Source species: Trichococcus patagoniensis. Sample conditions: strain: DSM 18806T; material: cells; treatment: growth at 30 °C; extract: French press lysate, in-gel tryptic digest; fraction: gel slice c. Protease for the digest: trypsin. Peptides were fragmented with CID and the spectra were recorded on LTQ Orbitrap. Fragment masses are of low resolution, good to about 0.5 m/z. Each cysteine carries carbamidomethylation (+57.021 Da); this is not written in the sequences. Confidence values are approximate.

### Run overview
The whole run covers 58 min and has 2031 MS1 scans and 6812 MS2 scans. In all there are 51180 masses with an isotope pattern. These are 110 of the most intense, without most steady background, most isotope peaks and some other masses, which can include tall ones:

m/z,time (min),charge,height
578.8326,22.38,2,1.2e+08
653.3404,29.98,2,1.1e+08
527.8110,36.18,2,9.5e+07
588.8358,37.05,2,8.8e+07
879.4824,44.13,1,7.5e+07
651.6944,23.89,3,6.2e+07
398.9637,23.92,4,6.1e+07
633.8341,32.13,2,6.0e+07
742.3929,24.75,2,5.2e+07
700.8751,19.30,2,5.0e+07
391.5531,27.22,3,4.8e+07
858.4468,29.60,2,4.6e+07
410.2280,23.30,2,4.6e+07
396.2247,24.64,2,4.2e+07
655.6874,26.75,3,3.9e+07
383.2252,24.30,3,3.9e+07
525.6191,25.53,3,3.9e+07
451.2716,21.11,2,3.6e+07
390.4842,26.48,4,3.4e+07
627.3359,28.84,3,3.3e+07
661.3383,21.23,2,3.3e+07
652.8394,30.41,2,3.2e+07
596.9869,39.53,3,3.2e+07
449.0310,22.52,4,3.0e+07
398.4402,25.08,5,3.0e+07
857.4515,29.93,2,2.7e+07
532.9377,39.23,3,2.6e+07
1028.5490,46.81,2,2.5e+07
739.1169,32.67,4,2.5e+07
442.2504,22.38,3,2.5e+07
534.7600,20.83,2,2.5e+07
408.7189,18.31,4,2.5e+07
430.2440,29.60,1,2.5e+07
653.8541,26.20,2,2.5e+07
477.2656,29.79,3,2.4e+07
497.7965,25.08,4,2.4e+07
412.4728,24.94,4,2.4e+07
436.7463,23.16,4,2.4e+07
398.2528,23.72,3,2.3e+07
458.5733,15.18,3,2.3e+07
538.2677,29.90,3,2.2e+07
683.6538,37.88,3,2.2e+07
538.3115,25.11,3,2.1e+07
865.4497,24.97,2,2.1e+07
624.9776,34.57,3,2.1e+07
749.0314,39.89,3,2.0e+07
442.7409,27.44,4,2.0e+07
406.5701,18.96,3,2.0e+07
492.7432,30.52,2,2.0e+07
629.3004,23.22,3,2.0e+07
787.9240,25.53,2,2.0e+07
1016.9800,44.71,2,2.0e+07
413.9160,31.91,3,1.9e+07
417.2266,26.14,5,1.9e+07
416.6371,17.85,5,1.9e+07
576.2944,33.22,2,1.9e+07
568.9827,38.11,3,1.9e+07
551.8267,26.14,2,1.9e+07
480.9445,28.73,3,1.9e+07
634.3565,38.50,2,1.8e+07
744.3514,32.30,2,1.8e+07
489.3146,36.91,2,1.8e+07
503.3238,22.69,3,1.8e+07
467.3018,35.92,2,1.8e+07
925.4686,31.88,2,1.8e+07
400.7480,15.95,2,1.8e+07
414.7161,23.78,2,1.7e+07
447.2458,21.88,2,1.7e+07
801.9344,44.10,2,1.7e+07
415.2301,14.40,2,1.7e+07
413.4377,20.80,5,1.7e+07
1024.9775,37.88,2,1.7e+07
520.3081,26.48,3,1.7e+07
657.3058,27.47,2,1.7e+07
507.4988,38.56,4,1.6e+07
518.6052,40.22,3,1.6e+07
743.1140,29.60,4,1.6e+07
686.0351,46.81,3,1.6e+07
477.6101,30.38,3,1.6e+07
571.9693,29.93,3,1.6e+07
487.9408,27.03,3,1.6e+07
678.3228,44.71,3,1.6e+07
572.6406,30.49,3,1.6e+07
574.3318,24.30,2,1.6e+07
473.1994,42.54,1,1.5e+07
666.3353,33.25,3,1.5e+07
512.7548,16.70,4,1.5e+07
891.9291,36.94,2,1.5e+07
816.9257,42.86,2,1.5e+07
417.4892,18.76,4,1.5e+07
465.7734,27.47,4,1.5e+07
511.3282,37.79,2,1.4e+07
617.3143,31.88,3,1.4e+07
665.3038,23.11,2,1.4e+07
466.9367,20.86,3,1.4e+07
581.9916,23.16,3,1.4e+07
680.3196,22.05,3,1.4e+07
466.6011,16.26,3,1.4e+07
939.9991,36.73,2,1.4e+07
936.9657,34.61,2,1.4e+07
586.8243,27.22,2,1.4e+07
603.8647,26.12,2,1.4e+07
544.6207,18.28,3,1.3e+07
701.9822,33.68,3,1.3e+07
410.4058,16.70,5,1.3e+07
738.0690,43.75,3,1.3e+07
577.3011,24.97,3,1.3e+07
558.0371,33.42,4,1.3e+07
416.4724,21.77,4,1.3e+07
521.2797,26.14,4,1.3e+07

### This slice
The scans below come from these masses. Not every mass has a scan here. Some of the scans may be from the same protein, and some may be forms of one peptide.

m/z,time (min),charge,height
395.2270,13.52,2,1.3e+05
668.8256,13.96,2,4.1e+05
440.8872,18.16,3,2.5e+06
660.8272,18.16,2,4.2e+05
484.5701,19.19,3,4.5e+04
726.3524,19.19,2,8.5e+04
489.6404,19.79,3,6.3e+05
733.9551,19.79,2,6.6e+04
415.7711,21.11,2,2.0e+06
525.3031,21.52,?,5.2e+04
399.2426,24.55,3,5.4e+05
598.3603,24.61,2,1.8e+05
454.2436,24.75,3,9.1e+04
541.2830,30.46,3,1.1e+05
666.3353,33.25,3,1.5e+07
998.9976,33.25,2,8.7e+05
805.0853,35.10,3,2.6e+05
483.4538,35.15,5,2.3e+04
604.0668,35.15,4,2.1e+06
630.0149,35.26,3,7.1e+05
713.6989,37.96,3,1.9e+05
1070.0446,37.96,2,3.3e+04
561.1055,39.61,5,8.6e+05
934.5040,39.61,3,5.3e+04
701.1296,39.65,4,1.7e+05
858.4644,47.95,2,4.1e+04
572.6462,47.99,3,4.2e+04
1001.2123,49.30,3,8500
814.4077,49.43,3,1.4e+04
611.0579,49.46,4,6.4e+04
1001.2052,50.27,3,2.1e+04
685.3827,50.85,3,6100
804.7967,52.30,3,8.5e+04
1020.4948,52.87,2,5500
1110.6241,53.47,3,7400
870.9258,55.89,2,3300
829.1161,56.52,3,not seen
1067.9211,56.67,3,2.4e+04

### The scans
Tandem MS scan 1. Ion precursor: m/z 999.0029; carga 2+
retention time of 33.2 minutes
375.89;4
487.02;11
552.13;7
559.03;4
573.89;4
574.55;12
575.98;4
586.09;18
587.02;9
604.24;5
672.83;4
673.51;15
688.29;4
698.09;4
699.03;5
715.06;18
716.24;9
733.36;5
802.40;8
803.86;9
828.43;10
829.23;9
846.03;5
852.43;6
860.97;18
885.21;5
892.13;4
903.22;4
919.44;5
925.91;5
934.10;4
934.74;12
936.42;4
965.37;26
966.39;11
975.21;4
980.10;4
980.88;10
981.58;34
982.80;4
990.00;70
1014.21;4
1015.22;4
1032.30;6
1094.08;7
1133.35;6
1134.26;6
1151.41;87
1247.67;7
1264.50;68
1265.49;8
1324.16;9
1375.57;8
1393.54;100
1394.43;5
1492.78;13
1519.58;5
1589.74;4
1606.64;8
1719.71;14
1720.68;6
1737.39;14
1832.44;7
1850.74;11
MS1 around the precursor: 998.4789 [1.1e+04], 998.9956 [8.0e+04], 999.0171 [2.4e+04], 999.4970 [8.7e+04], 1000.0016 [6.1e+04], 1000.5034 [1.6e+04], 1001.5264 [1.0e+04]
Shortlist:
1. EFNNVELGEYEVGKEIK	near certain
From: Large ribosomal subunit protein uL3 (rplC, A0A2T5IPA3)
Peak assignments: 487.02: b4-H2O; 586.09: b5-H2O; 604.24: b5; 673.51: y6; 688.29: y12-H2O++; 715.06: b6-H2O; 733.36: b6; 802.40: y7; 803.86: y14++; 828.43: b7-H2O; 860.97: y15++; 885.21: b8-H2O; 903.22: b8; 934.74: y16++; 965.37: y8; 966.39: y8 13C; 990.00: p-H2O++; 1014.21: b9-H2O; 1015.22: b9-NH3; 1032.30: b9; 1133.35: y10-H2O; 1134.26: y10-H2O 13C; 1151.41: y10; 1264.50: y11; 1265.49: y11 13C; 1375.57: y12-H2O; 1393.54: y12; 1394.43: y12 13C; 1492.78: y13; 1589.74: y14-NH3; 1606.64: y14; 1719.71: b15-H2O; 1850.74: b16

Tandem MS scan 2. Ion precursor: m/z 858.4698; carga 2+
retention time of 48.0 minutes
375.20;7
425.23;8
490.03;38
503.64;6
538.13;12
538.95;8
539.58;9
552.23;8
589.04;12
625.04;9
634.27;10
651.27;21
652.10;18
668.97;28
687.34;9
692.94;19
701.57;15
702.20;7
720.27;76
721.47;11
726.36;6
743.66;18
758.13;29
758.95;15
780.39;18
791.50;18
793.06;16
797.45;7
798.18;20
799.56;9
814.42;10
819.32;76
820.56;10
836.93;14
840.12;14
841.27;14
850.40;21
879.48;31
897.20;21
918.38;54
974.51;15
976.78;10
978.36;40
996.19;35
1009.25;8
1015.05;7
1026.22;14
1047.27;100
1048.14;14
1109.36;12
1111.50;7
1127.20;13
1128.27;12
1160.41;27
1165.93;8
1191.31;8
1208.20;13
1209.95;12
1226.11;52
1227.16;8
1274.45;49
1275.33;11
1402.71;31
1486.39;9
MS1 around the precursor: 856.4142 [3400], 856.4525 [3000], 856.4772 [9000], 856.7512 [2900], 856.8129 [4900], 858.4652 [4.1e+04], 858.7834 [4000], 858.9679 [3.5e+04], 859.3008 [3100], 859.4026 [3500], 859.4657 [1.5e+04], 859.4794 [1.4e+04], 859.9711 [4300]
Shortlist:
1. VTIQNLEVVMVDVEK	near certain
From: Large ribosomal subunit protein uL3 (rplC, A0A2T5IPA3)
Peak assignments: 375.20: y3; 425.23: b4-NH3; 490.03: y4; 538.13: b5-H2O; 589.04: y5; 651.27: b6-H2O; 668.97: b6; 701.57: y12++; 702.20: y6-H2O; 720.27: y6; 721.47: y6 13C; 758.13: y13++; 798.18: b7; 819.32: y7; 897.20: b8; 918.38: y8; 978.36: b9-H2O; 996.19: b9; 1047.27: y9; 1048.14: y9 13C; 1109.36: b10-H2O; 1160.41: y10; 1274.45: y11; 1275.33: y11 13C; 1402.71: y12

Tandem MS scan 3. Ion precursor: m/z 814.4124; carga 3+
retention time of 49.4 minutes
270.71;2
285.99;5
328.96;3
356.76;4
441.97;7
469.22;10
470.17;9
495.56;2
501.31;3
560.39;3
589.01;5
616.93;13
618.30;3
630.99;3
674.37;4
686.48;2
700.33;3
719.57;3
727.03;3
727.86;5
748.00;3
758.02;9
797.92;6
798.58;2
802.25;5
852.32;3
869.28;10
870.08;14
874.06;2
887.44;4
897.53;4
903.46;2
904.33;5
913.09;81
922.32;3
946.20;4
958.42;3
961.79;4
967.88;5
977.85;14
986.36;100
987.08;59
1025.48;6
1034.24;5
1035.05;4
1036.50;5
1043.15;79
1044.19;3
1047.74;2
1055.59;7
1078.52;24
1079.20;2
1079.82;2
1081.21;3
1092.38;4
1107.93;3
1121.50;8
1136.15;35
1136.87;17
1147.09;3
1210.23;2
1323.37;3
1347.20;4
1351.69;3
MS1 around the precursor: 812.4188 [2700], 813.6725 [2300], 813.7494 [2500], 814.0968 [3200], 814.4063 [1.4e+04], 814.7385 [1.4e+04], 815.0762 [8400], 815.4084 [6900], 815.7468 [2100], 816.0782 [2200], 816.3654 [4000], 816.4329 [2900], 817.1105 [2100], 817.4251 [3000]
Shortlist:
1. GIDALFSNFEDIEKIDEKTEK	near certain
From: Chromosome segregation DNA-binding protein (C8U37_11311, A0A2T5IIF8)
Peak assignments: 616.93: y10++; 674.37: y11++; 758.02: y19+++; 869.28: y14++; 913.09: y15++; 977.85: y16-H2O++ or y16-NH3++; 986.36: y16++; 1043.15: y17++; 1078.52: y18++; 1136.15: y19++

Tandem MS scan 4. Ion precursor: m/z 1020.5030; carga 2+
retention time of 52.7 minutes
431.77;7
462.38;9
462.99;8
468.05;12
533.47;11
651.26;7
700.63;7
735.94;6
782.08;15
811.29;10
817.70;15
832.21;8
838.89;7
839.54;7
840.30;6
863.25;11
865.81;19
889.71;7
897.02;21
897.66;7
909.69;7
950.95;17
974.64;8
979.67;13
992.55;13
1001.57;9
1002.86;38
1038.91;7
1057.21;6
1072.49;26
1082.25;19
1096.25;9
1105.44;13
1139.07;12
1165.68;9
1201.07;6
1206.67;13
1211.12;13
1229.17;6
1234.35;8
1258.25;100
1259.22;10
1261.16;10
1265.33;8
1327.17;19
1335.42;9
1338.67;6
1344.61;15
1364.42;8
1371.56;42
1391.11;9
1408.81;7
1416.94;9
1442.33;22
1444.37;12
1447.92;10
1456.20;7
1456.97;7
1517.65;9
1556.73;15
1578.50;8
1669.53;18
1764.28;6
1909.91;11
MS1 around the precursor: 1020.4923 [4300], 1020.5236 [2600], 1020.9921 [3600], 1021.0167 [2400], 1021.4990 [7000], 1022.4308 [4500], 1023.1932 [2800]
Shortlist:
1. EQLLNAIWNFDYAGETR	near certain
From: Two-component system alkaline phosphatase synthesis response regulator PhoP (C8U37_106155, A0A2T5IMG0)
Peak assignments: 651.26: b6-H2O; 782.08: b7; 811.29: y7; 1072.49: y9; 1082.25: b9; 1258.25: y10; 1259.22: y10 13C; 1344.61: b11; 1371.56: y11; 1442.33: y12; 1556.73: y13; 1578.50: b13; 1669.53: y14

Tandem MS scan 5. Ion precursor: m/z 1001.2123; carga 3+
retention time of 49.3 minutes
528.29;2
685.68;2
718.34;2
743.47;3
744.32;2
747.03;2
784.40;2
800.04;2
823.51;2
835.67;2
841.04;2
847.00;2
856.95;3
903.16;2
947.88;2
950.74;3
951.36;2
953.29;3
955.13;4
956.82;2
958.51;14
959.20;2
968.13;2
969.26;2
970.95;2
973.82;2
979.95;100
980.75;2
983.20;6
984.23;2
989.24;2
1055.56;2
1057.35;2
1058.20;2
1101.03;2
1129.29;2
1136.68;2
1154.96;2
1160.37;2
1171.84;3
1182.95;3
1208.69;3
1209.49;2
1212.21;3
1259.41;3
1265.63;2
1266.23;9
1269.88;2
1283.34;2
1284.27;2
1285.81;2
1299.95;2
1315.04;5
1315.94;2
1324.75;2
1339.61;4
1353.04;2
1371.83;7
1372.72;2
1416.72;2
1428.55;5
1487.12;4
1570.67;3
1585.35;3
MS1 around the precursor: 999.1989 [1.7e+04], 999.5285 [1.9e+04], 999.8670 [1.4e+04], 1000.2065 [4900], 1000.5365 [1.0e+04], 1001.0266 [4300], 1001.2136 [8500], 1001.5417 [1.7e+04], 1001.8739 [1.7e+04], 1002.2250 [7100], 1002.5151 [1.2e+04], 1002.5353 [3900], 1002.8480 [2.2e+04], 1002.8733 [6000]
Shortlist:
1. M[Oxidation]GNDRVTIQNLEVVM[Oxidation]VDVEKNVILIK	very likely
From: Large ribosomal subunit protein uL3 (rplC, A0A2T5IPA3)
Peak assignments: 1055.56: y9; 1269.88: y11; 1371.83: b24++

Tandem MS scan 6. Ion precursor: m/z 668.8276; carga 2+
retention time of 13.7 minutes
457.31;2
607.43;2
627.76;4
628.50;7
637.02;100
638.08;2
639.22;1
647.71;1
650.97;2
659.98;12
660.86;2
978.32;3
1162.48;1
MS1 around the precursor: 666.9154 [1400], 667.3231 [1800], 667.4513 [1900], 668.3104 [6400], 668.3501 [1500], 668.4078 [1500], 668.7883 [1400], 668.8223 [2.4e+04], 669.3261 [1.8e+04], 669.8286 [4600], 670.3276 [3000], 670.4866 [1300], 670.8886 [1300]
Shortlist:
1. RPGSM[Oxidation]GAASFPSR	toss-up
From: Large ribosomal subunit protein uL3 (rplC, A0A2T5IPA3), if the peptide is right
Peak assignments: 659.98: p-H2O++; 978.32: b10

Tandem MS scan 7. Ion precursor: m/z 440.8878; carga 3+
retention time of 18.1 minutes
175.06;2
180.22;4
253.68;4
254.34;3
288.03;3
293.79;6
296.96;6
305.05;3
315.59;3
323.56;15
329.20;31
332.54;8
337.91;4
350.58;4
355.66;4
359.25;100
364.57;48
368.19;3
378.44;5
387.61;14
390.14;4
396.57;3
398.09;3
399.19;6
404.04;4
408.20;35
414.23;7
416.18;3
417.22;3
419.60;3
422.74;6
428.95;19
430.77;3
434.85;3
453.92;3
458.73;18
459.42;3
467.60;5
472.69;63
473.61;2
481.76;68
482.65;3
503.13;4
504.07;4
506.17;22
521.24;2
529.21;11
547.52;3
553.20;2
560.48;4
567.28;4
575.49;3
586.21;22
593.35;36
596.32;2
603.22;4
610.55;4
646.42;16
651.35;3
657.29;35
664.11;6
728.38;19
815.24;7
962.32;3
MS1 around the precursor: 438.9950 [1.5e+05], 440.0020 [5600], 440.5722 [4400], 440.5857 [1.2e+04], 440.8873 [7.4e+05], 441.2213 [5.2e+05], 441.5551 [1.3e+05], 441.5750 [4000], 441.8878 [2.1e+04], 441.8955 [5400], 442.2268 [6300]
Shortlist:
1. RPGSMGAASFPSR	near certain
From: Large ribosomal subunit protein uL3 (rplC, A0A2T5IPA3)
Peak assignments: 175.06: y1; 293.79: b6++; 323.56: y6-H2O++; 329.20: b7++; 359.25: y3; 364.57: b8++; 368.19: y7++; 387.61: y8-H2O++; 398.09: b4; 408.20: b9++; 472.69: b10-H2O++; 481.76: b10++; 506.17: y4; 529.21: b5; 586.21: b6; 593.35: y5; 646.42: y6-H2O; 657.29: b7; 728.38: b8; 815.24: b9; 962.32: b10

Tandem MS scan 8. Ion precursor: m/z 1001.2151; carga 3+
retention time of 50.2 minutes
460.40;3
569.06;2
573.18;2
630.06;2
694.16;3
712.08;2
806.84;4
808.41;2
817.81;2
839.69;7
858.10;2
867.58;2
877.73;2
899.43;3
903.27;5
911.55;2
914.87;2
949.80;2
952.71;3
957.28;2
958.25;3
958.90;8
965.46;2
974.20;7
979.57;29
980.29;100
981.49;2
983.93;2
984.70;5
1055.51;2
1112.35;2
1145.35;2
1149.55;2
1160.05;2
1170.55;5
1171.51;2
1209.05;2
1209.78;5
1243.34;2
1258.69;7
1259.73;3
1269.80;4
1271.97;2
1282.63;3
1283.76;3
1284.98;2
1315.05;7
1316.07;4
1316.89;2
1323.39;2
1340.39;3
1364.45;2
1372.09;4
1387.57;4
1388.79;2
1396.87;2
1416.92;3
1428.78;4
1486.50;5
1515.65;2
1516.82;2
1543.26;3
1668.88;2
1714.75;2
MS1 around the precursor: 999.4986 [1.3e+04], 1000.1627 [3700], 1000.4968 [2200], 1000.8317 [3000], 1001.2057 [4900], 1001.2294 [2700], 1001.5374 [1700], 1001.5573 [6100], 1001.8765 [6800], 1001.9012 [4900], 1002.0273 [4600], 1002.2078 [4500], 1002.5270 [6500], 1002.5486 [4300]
Shortlist:
1. M[Oxidation]GNDRVTIQNLEVVM[Oxidation]VDVEKNVILIK	near certain
From: Large ribosomal subunit protein uL3 (rplC, A0A2T5IPA3)
Peak assignments: 903.27: b8; 974.20: b17++; 1055.51: y9; 1145.35: b10; 1170.55: y10; 1171.51: y10 13C; 1269.80: y11; 1315.05: b23++; 1387.57: b12; 1486.50: b13

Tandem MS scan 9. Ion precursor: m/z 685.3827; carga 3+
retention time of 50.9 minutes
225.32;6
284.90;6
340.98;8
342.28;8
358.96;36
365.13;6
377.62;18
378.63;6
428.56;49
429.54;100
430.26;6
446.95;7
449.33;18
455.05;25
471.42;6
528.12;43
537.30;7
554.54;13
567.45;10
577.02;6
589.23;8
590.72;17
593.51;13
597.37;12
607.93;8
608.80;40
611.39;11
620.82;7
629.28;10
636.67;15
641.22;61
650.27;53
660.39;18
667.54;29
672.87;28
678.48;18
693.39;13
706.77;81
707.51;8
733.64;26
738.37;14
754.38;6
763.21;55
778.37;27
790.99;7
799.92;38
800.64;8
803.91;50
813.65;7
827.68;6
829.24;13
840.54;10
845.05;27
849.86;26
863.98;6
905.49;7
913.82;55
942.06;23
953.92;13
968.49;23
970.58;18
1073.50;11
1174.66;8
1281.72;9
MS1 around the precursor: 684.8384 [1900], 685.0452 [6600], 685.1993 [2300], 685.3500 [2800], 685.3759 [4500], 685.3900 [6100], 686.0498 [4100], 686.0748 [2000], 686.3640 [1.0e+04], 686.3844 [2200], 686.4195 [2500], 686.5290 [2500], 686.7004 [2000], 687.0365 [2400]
Shortlist:
1. LIEVTPKEFELLLYM[Oxidation]AK isolated at M+1	near certain
From: Two-component system alkaline phosphatase synthesis response regulator PhoP (C8U37_106155, A0A2T5IMG0)
Peak assignments: 365.13: y3; 377.62: y6++; 455.05: b4; 528.12: y4; 636.67: y10++; 641.22: y5; 650.27: b11++; 706.77: b12++; 754.38: y6; 763.21: b13++; 790.99: y13-H2O++; 799.92: y13++; 840.54: y14-H2O++; 845.05: b14++; 849.86: y14++; 913.82: y15++; 953.92: b16++; 970.58: y16++

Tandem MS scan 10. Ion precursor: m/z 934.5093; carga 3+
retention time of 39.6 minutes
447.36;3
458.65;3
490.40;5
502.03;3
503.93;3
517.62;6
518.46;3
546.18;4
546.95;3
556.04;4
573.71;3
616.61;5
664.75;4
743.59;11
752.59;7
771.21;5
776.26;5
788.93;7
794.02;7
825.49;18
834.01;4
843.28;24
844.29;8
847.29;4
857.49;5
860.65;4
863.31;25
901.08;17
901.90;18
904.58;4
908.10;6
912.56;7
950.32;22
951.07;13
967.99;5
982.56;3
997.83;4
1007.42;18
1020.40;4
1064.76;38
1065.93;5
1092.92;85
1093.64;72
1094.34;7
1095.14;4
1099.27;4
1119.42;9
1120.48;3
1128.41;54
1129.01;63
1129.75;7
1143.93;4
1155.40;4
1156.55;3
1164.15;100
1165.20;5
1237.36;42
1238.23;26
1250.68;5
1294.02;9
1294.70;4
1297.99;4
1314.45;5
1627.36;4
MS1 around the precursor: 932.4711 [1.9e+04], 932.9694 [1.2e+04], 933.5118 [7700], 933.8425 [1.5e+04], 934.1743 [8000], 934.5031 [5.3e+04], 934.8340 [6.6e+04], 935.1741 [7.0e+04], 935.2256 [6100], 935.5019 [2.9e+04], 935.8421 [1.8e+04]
Shortlist:
1. VDIFAAGDIVDVTGTTKGHGFQGVIKR	near certain
From: Large ribosomal subunit protein uL3 (rplC, A0A2T5IPA3)
Peak assignments: 546.18: b5; 743.59: y14++; 794.02: y15++; 825.49: y24+++; 843.28: y16++ or b17-H2O++; 863.31: y25+++; 901.08: y17++; 901.90: y26+++; 904.58: y8; 950.32: y18++; 1007.42: y19++; 1064.76: y20++; 1092.92: y21++; 1129.01: y22++; 1164.15: y23++; 1237.36: y24++; 1294.02: y25++; 1314.45: b26++

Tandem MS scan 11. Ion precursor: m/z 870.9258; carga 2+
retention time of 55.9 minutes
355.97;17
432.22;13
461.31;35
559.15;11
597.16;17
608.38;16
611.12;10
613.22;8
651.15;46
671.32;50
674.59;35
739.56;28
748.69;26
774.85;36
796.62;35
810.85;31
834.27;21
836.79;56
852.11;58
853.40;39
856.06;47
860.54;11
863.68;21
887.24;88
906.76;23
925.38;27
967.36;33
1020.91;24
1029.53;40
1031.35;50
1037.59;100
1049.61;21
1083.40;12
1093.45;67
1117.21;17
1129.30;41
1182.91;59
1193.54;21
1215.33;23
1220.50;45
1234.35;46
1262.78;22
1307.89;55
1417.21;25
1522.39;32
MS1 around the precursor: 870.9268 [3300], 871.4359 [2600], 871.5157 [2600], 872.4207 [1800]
Shortlist: unidentified

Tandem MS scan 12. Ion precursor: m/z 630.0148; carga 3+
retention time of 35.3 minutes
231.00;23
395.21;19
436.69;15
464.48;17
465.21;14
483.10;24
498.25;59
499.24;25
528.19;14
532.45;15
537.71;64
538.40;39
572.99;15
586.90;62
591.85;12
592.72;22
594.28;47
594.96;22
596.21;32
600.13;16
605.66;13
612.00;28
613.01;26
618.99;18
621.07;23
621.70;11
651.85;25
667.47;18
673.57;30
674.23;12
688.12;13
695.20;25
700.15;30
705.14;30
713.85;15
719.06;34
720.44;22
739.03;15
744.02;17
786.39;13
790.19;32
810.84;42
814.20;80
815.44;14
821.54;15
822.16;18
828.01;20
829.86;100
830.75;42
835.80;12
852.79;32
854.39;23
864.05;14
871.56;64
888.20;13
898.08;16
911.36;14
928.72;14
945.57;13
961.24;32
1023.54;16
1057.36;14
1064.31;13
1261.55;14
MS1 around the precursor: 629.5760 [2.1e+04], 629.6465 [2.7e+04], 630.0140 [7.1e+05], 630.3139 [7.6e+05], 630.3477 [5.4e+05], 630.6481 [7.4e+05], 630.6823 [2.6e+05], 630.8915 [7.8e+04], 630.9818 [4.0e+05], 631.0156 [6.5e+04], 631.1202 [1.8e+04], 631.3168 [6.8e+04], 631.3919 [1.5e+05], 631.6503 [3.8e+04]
Shortlist:
1. HLELLVQQLNNPGDVAK	near certain
From: Chromosome segregation DNA-binding protein (C8U37_11311, A0A2T5IIF8)
Peak assignments: 464.48: y9++; 528.19: y10++; 537.71: b9++; 594.96: b10++; 651.85: b11++; 700.15: y7; 705.14: b6; 786.39: b14++; 814.20: y8; 835.80: b15++; 871.56: b16++; 961.24: b8

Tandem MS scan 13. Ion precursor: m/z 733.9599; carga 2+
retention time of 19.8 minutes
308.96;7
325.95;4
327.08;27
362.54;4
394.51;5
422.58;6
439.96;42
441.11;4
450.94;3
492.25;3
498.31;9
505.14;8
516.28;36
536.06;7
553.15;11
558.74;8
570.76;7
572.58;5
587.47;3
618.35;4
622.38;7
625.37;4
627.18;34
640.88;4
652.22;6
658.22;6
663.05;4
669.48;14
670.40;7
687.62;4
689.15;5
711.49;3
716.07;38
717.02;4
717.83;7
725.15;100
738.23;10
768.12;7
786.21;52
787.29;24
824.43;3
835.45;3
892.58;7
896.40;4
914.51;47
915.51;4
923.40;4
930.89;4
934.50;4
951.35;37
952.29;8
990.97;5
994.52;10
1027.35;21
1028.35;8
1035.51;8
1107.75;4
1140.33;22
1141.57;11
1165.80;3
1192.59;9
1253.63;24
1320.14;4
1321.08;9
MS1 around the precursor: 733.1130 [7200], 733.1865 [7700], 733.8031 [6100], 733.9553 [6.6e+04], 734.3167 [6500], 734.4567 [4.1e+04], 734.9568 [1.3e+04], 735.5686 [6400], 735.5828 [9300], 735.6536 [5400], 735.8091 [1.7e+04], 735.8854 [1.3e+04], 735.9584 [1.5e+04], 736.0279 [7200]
Shortlist:
1. NVILIKGNVPGSKK	near certain
From: Large ribosomal subunit protein uL3 (rplC, A0A2T5IPA3)
Peak assignments: 308.96: b3-H2O; 327.08: b3; 439.96: b4; 441.11: b4 13C; 505.14: y10-H2O++; 516.28: y5; 536.06: b5-NH3; 553.15: b5; 570.76: y11++; 627.18: y12++; 725.15: p-H2O++; 738.23: b7; 768.12: y8-H2O; 786.21: y8; 787.29: y8 13C; 896.40: y9-H2O; 914.51: y9; 915.51: y9 13C; 923.40: a9; 934.50: b9-NH3; 951.35: b9; 952.29: b9 13C; 1027.35: y10; 1028.35: y10 13C; 1140.33: y11; 1192.59: b12; 1253.63: y12

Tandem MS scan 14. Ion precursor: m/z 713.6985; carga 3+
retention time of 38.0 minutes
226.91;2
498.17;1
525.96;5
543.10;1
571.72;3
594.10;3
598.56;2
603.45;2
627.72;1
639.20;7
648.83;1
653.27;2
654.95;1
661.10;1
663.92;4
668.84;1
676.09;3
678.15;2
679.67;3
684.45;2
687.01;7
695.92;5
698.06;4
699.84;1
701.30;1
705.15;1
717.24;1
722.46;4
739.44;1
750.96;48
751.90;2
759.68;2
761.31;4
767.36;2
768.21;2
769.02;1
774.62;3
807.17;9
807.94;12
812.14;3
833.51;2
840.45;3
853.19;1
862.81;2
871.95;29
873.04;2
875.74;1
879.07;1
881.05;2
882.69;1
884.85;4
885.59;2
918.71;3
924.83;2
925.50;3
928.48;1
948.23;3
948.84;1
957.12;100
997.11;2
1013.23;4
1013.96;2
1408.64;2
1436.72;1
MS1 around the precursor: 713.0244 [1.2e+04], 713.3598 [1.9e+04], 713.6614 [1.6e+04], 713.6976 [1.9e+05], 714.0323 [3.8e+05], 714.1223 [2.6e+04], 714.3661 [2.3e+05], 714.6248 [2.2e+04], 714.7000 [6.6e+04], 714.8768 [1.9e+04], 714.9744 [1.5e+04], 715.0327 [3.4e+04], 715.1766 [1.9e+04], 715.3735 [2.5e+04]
Shortlist:
1. IIGLELGADDYM[Oxidation]TKPFSPR	near certain
From: Two-component system alkaline phosphatase synthesis response regulator PhoP (C8U37_106155, A0A2T5IMG0)
Peak assignments: 603.45: y5; 676.09: y18+++; 687.01: y11++; 695.92: b13-H2O++; 722.46: y12++; 750.96: y13++; 767.36: b8; 807.17: y14++; 871.95: y15++; 925.50: b17-H2O++; 957.12: y17++

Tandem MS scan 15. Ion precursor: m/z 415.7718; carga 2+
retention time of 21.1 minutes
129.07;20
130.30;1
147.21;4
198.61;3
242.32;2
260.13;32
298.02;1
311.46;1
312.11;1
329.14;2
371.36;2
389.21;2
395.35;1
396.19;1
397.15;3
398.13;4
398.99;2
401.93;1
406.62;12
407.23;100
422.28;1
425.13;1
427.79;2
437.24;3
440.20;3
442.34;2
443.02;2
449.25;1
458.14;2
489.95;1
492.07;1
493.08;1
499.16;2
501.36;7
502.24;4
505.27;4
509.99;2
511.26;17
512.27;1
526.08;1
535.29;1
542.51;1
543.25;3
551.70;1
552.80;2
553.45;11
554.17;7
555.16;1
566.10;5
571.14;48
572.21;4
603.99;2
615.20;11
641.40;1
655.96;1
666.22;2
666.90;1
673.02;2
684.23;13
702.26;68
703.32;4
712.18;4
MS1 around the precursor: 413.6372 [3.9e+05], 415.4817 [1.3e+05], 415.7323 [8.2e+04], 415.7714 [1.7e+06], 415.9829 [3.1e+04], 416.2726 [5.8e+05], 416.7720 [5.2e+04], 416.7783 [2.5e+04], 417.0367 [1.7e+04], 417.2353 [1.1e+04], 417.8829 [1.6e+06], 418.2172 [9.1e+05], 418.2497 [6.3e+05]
Shortlist:
1. KSLIEIK	near certain
From: Large ribosomal subunit protein uL3 (rplC, A0A2T5IPA3)
Peak assignments: 129.07: y1-H2O; 260.13: y2; 406.62: p-H2O++; 543.25: a5; 554.17: b5-NH3; 555.16: b5-NH3 13C; 571.14: b5; 572.21: b5 13C; 615.20: y5; 666.22: b6-H2O; 684.23: b6; 702.26: y6; 703.32: y6 13C

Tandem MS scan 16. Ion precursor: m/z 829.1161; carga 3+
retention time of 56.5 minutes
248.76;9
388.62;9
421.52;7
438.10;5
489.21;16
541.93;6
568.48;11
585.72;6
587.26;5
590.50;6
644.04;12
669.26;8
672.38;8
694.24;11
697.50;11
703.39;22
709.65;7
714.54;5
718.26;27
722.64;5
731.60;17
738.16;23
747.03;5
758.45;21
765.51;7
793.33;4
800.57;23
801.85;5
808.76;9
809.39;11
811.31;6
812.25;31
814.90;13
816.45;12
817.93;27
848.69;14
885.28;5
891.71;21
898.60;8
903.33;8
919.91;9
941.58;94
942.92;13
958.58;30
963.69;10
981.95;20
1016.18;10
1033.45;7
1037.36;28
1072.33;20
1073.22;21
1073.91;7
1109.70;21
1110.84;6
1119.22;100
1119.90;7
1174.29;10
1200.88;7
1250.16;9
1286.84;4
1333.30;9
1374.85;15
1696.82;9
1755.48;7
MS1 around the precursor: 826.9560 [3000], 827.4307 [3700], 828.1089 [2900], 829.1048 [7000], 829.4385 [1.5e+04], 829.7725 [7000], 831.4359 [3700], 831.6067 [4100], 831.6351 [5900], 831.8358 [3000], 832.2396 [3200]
Shortlist:
1. FTAANVVSLFTVKDLNYLAEGGR	very likely
From: DegV family protein with EDD domain (C8U37_1107, A0A2T5IJW6)
Peak assignments: 489.21: y5; 587.26: b6-NH3; 703.39: b7; 718.26: y13++; 765.51: y7; 848.69: y15++; 903.33: b9; 941.58: y17++; 942.92: b17++; 1033.45: b10-NH3; 1119.22: y21++

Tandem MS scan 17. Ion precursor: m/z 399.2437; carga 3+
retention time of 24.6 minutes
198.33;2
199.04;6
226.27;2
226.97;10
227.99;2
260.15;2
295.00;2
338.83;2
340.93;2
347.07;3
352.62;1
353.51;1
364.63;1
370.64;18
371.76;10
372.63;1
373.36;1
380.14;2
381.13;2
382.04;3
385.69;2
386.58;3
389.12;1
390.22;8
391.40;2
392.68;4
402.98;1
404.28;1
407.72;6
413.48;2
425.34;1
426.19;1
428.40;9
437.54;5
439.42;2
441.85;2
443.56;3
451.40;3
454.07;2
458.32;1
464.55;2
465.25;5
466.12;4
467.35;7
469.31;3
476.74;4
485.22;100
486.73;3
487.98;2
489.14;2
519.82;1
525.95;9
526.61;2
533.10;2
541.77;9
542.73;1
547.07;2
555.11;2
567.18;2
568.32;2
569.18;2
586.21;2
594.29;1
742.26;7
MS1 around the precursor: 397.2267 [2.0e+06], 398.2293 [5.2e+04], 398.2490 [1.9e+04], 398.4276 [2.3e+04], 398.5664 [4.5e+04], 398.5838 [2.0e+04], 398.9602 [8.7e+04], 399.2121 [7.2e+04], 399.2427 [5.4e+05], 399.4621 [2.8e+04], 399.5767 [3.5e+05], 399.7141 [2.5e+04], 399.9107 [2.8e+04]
Shortlist:
1. LLNLPQDVKR	very likely
From: Chromosome segregation DNA-binding protein (C8U37_11311, A0A2T5IIF8)
Peak assignments: 199.04: a2; 226.97: b2; 340.93: b3; 428.40: y7++; 454.07: b4; 485.22: y8++; 541.77: y9++; 742.26: y6

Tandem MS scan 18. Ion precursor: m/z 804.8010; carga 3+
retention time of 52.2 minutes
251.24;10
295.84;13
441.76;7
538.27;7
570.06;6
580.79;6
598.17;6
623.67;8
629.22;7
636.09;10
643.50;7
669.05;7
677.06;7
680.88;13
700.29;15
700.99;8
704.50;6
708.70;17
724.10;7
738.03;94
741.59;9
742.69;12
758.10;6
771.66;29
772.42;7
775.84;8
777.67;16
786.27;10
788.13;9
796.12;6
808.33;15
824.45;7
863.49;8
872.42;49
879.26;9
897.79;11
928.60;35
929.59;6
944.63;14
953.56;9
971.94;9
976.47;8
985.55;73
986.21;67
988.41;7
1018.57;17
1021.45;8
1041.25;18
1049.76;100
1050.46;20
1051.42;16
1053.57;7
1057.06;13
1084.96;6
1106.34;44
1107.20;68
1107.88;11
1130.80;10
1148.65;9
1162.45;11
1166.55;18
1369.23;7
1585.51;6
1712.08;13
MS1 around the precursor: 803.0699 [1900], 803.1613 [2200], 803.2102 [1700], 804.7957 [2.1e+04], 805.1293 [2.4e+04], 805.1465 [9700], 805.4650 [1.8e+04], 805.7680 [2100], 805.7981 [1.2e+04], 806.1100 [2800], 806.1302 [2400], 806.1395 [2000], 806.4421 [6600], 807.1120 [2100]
Shortlist:
1. VTIQNLEVVM[Oxidation]VDVEKNVILIK	very likely
From: Large ribosomal subunit protein uL3 (rplC, A0A2T5IPA3)
Peak assignments: 538.27: b5-H2O; 708.70: y12++; 738.03: y19+++; 808.33: y14++; 863.49: y15-H2O++; 872.42: y15++; 928.60: y16++; 986.21: y17++; 1041.25: y18-H2O++; 1049.76: y18++; 1106.34: y19++; 1148.65: y20-NH3++ or y20-H2O++

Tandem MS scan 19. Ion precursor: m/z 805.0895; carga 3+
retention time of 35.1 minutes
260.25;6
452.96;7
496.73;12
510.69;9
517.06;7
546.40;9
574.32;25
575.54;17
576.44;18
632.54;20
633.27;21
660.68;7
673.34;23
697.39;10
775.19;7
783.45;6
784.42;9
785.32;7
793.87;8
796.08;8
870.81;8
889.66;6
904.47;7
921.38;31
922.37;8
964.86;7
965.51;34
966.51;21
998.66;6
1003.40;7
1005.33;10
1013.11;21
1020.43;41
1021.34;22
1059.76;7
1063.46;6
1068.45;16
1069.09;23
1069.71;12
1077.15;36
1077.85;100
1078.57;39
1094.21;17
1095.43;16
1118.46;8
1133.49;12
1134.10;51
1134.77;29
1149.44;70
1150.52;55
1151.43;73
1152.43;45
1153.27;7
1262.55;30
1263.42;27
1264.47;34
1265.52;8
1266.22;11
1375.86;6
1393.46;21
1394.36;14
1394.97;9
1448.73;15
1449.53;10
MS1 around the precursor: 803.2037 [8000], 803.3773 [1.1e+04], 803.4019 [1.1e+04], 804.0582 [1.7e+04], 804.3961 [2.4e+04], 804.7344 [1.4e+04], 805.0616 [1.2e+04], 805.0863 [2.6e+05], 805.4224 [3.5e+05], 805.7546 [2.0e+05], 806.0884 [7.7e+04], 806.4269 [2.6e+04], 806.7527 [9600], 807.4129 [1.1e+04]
Against scan 1, this peptide measures about 416.26 Da heavier. Shared peaks include that scan's y6, y8, y10 and y11. Moved by the same mass: scan 1's b5 to 1020.43 (b8 here), b6 to 1149.44 (b9 here), b9 to 1448.73 (b12 here).
Shortlist:
1. FIREFNNVELGEYEVGKEIK	near certain
From: Large ribosomal subunit protein uL3 (rplC, A0A2T5IPA3)
Peak assignments: 260.25: y2; 510.69: b8++; 574.32: y5; 576.44: y10++; 633.27: y11++; 673.34: y6; 697.39: y12++; 784.42: y7-H2O; 870.81: b14++; 904.47: b7-NH3; 921.38: b7; 922.37: b7 13C; 965.51: y8; 966.51: y8 13C; 1003.40: b8-NH3; 1013.11: b17++; 1020.43: b8; 1021.34: b8 13C; 1077.15: y18++; 1077.85: b18++; 1133.49: y19++ or y10-H2O; 1134.10: b19++; 1149.44: b9; 1150.52: b9 13C; 1151.43: y10; 1152.43: y10 13C; 1262.55: b10; 1263.42: b10 13C; 1264.47: y11; 1265.52: y11 13C; 1448.73: b12

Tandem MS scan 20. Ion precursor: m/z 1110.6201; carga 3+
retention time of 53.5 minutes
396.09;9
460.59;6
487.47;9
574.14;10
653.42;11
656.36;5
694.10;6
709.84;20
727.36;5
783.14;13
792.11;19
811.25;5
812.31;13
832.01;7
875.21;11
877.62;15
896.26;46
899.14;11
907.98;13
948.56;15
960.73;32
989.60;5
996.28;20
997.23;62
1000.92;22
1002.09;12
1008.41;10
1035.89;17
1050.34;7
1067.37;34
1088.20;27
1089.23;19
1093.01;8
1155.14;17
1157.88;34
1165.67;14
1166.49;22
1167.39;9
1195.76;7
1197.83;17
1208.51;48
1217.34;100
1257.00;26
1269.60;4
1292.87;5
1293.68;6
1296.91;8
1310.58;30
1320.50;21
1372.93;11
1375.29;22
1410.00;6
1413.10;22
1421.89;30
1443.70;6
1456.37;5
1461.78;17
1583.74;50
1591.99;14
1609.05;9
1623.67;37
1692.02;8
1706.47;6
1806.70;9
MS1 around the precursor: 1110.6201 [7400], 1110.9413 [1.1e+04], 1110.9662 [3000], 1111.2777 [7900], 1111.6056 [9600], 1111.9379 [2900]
Shortlist:
1. KVGMTQFFTANGELVPVTVIEATPNVVLQVK	very likely
From: Large ribosomal subunit protein uL3 (rplC, A0A2T5IPA3)
Peak assignments: 792.11: b7; 812.31: b15++; 896.26: y8; 960.73: b18++; 997.23: y9; 1050.34: y10-H2O; 1067.37: b20++; 1157.88: b22-H2O++; 1208.51: b23-H2O++ or b11-NH3; 1217.34: b23++; 1257.00: b24-H2O++; 1269.60: y24++; 1293.68: y12-NH3; 1310.58: y12; 1372.93: b26++; 1413.10: b27-H2O++; 1421.89: b27++; 1583.74: b30-NH3++ or b30-H2O++; 1591.99: b30++ or y30-H2O++; 1623.67: b15

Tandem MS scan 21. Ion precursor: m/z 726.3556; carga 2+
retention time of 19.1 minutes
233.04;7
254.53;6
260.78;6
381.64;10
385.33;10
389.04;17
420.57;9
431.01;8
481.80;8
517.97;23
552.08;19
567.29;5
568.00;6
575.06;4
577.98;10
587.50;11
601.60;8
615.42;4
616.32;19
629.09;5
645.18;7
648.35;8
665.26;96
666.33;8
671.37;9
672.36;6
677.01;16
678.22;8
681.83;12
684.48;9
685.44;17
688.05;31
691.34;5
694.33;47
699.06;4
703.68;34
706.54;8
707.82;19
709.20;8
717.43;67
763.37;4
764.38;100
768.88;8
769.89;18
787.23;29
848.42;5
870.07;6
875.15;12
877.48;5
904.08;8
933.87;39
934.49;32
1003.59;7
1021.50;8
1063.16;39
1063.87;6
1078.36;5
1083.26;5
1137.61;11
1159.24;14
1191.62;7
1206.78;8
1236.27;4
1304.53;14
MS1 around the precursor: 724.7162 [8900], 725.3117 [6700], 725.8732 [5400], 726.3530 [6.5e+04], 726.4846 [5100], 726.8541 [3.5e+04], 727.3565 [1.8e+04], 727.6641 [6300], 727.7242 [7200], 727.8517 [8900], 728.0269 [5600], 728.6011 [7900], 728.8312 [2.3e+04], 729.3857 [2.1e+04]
Shortlist:
1. M[Oxidation]LQEGLVSM[Oxidation]GQAR	near certain
From: Chromosome segregation DNA-binding protein (C8U37_11311, A0A2T5IIF8)
Peak assignments: 233.04: a2; 389.04: b3; 431.01: y4; 517.97: b4; 575.06: b5; 577.98: y5; 665.26: y6; 666.33: y6 13C; 688.05: b6; 717.43: p-H2O++; 764.38: y7; 787.23: b7; 877.48: y8; 934.49: y9; 1021.50: b9; 1063.16: y10; 1078.36: b10; 1191.62: y11; 1304.53: y12

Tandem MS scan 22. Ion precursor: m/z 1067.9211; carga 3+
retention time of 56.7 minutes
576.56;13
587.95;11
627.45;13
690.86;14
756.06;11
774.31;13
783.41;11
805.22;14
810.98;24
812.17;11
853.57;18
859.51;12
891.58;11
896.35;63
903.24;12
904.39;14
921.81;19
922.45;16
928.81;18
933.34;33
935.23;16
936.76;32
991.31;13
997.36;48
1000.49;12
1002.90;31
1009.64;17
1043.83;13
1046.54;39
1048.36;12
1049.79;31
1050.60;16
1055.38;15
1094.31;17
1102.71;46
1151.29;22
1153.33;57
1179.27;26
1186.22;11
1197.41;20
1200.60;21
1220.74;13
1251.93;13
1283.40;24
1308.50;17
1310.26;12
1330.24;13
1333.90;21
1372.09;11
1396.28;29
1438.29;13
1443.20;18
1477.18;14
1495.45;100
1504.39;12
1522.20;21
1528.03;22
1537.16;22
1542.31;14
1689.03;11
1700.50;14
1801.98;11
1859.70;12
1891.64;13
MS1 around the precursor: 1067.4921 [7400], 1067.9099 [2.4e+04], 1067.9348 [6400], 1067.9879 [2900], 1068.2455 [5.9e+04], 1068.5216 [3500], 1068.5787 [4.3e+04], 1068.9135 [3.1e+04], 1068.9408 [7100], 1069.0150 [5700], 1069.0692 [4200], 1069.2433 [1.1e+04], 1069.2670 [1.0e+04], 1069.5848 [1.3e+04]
Relative to scan 20, this peptide measures about 128.10 Da lighter. Shared peaks include that scan's y8 and y9. Moved by the same mass, divided by the ion's charge: that scan's b15 to 1495.45 (b14 here), b20++ to 1002.90 (b19++ here), b23++ to 1153.33 (b22++ here), b26++ to 1308.50 (b25++ here).
Shortlist:
1. VGMTQFFTANGELVPVTVIEATPNVVLQVK	very likely
From: Large ribosomal subunit protein uL3 (rplC, A0A2T5IPA3)
Peak assignments: 805.22: y15++; 896.35: y8; 903.24: y17++; 997.36: y9; 1002.90: b19++; 1043.83: y20-H2O++; 1102.71: b21++; 1153.33: b22++; 1197.41: y11; 1283.40: b12; 1308.50: b25++; 1396.28: b13; 1495.45: b14; 1528.03: b29++; 1891.64: b18

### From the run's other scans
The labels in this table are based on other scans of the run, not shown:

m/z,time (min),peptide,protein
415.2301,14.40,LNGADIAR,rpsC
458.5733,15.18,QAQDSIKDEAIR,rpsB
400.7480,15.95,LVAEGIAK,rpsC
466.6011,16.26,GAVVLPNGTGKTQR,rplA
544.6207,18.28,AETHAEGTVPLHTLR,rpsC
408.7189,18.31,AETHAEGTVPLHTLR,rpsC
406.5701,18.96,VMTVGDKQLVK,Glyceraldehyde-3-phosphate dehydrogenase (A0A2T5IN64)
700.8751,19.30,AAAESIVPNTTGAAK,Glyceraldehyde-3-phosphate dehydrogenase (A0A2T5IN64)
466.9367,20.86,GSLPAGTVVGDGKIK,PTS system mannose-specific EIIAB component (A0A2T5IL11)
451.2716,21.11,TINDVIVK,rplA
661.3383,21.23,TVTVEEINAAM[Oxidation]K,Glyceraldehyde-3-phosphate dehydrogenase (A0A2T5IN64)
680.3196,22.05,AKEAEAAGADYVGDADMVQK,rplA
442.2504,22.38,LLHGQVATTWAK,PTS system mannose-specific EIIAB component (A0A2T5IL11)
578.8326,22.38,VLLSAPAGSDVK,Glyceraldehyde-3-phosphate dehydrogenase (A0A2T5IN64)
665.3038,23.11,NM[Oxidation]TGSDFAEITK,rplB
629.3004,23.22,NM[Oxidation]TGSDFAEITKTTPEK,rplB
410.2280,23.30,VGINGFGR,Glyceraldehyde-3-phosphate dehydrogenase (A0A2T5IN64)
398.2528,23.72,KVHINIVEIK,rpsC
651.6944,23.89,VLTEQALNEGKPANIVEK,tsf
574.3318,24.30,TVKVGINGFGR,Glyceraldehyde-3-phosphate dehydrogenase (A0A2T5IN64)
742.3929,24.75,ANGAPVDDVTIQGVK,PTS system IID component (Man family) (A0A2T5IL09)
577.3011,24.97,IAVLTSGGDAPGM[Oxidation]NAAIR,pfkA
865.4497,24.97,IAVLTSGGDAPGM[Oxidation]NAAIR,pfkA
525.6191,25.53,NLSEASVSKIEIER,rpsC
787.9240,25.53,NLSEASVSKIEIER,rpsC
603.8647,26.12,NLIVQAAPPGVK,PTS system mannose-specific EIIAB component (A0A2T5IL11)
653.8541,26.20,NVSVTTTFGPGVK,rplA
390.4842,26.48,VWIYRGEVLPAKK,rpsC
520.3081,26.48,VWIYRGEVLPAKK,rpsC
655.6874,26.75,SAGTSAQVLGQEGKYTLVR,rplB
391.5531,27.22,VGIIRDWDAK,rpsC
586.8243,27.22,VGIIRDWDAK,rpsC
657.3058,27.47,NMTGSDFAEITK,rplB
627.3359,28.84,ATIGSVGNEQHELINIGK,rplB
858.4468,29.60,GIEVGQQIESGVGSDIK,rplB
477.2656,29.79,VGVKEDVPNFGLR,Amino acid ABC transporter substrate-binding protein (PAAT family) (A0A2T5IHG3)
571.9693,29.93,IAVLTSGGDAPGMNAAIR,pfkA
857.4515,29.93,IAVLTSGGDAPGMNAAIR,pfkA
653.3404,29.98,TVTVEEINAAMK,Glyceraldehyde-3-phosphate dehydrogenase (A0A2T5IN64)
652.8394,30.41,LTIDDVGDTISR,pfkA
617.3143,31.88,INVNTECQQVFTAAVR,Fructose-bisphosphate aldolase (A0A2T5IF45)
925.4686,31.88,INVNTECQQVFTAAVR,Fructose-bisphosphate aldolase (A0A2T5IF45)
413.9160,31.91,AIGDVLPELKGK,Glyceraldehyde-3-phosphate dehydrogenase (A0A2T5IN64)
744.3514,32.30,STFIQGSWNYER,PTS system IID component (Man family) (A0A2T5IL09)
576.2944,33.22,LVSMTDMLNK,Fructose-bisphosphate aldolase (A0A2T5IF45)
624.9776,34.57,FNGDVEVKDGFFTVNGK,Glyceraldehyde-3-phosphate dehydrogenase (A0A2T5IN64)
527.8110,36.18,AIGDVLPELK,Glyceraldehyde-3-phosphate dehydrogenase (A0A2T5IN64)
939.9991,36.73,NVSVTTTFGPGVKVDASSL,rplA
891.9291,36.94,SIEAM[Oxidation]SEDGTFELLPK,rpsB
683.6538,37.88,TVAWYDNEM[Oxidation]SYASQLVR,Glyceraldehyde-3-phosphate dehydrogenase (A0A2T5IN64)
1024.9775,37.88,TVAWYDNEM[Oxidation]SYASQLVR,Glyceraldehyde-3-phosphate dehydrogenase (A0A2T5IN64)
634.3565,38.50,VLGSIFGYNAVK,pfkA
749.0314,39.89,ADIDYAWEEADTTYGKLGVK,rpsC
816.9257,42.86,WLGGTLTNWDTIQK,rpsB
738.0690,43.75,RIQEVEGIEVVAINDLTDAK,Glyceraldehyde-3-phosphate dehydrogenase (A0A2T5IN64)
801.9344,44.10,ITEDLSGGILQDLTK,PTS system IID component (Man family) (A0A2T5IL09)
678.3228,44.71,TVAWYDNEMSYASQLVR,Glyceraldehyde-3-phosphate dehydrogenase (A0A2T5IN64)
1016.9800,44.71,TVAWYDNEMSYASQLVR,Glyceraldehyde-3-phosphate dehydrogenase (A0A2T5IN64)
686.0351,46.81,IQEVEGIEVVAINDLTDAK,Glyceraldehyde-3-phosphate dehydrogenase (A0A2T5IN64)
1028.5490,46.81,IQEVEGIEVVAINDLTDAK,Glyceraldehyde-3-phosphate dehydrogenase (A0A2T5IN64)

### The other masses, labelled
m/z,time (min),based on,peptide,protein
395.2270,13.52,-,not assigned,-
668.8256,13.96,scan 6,RPGSM[Oxidation]GAASFPSR (uncertain),"rplC, if the peptide is right"
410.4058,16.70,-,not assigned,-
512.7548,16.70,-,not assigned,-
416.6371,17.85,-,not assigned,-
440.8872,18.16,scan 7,RPGSMGAASFPSR,rplC
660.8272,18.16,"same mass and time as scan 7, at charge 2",RPGSMGAASFPSR,rplC
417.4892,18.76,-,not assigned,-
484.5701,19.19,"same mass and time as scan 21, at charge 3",M[Oxidation]LQEGLVSM[Oxidation]GQAR,Chromosome segregation DNA-binding protein (A0A2T5IIF8)
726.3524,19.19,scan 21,M[Oxidation]LQEGLVSM[Oxidation]GQAR,Chromosome segregation DNA-binding protein (A0A2T5IIF8)
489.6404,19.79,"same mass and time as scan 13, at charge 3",NVILIKGNVPGSKK,rplC
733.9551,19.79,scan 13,NVILIKGNVPGSKK,rplC
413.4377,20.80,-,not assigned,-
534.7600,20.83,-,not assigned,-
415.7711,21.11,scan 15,KSLIEIK,rplC
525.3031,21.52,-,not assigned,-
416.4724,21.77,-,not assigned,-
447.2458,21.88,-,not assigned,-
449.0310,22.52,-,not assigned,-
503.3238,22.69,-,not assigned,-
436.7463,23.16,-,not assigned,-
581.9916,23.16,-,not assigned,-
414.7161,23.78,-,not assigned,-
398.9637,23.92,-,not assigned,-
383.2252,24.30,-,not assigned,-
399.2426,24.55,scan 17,LLNLPQDVKR,Chromosome segregation DNA-binding protein (A0A2T5IIF8)
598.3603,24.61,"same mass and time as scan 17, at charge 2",LLNLPQDVKR,Chromosome segregation DNA-binding protein (A0A2T5IIF8)
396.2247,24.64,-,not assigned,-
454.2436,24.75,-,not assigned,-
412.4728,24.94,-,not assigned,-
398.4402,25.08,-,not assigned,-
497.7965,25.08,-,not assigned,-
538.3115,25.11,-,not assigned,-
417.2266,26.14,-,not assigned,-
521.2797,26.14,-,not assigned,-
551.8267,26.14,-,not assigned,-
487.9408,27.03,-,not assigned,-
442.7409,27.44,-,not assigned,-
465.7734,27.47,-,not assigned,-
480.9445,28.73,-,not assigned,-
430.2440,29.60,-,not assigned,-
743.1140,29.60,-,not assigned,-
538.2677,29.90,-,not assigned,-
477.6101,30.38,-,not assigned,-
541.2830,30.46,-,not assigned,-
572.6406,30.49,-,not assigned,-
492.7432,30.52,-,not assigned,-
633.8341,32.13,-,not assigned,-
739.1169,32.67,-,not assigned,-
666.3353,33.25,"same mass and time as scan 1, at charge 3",EFNNVELGEYEVGKEIK,rplC
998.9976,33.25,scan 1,EFNNVELGEYEVGKEIK,rplC
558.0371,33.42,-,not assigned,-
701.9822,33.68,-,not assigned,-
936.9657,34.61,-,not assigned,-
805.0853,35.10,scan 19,FIREFNNVELGEYEVGKEIK,rplC
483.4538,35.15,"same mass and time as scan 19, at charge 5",FIREFNNVELGEYEVGKEIK,rplC
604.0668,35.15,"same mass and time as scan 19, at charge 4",FIREFNNVELGEYEVGKEIK,rplC
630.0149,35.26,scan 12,HLELLVQQLNNPGDVAK,Chromosome segregation DNA-binding protein (A0A2T5IIF8)
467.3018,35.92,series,"likely a PEG-type polymer or detergent, in a series 44.026 Da apart in neutral mass",-
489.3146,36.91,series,"likely a PEG-type polymer or detergent, in a series 44.026 Da apart in neutral mass",-
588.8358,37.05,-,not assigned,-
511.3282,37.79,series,"likely a PEG-type polymer or detergent, in a series 44.026 Da apart in neutral mass",-
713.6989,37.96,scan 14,IIGLELGADDYM[Oxidation]TKPFSPR,Two-component system alkaline phosphatase synthesis response regulator PhoP (A0A2T5IMG0)
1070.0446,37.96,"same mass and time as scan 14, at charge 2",IIGLELGADDYM[Oxidation]TKPFSPR,Two-component system alkaline phosphatase synthesis response regulator PhoP (A0A2T5IMG0)
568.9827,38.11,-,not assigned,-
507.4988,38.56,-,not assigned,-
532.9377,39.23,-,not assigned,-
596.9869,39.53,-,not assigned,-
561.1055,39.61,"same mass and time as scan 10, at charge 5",VDIFAAGDIVDVTGTTKGHGFQGVIKR,rplC
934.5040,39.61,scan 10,VDIFAAGDIVDVTGTTKGHGFQGVIKR,rplC
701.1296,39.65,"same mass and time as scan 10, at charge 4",VDIFAAGDIVDVTGTTKGHGFQGVIKR,rplC
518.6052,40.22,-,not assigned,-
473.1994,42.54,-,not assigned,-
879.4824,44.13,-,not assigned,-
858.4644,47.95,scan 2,VTIQNLEVVMVDVEK,rplC
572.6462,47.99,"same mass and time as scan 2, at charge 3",VTIQNLEVVMVDVEK,rplC
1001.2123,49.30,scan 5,M[Oxidation]GNDRVTIQNLEVVM[Oxidation]VDVEKNVILIK,rplC
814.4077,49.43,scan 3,GIDALFSNFEDIEKIDEKTEK,Chromosome segregation DNA-binding protein (A0A2T5IIF8)
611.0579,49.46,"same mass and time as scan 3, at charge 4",GIDALFSNFEDIEKIDEKTEK,Chromosome segregation DNA-binding protein (A0A2T5IIF8)
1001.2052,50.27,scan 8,M[Oxidation]GNDRVTIQNLEVVM[Oxidation]VDVEKNVILIK,rplC
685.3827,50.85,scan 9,LIEVTPKEFELLLYM[Oxidation]AK isolated at M+1,Two-component system alkaline phosphatase synthesis response regulator PhoP (A0A2T5IMG0)
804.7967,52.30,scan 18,VTIQNLEVVM[Oxidation]VDVEKNVILIK,rplC
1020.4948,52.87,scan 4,EQLLNAIWNFDYAGETR,Two-component system alkaline phosphatase synthesis response regulator PhoP (A0A2T5IMG0)
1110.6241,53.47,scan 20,KVGMTQFFTANGELVPVTVIEATPNVVLQVK,rplC
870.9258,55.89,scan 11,not assigned,-
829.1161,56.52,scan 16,FTAANVVSLFTVKDLNYLAEGGR,DegV family protein with EDD domain (A0A2T5IJW6)
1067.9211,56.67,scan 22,VGMTQFFTANGELVPVTVIEATPNVVLQVK,rplC

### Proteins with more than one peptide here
- Scans 1, 2, 5, 7, 8, 10, 13, 15, 18, 19, 20 and 22: 11 peptides of Large ribosomal subunit protein uL3 (rplC, A0A2T5IPA3). These scans cover residues 9-39, 79-125, 142-154 and 165-204 of its 212 residues. Scan 6 may belong here too.
- Scans 3, 12, 17 and 21: 4 peptides of Chromosome segregation DNA-binding protein (C8U37_11311, A0A2T5IIF8). These scans cover residues 12-32, 169-191 and 218-234 of its 297 residues.
- Scans 4, 9 and 14: 3 peptides of Two-component system alkaline phosphatase synthesis response regulator PhoP (C8U37_106155, A0A2T5IMG0). These scans cover residues 89-107, 164-180 and 189-205 of its 243 residues.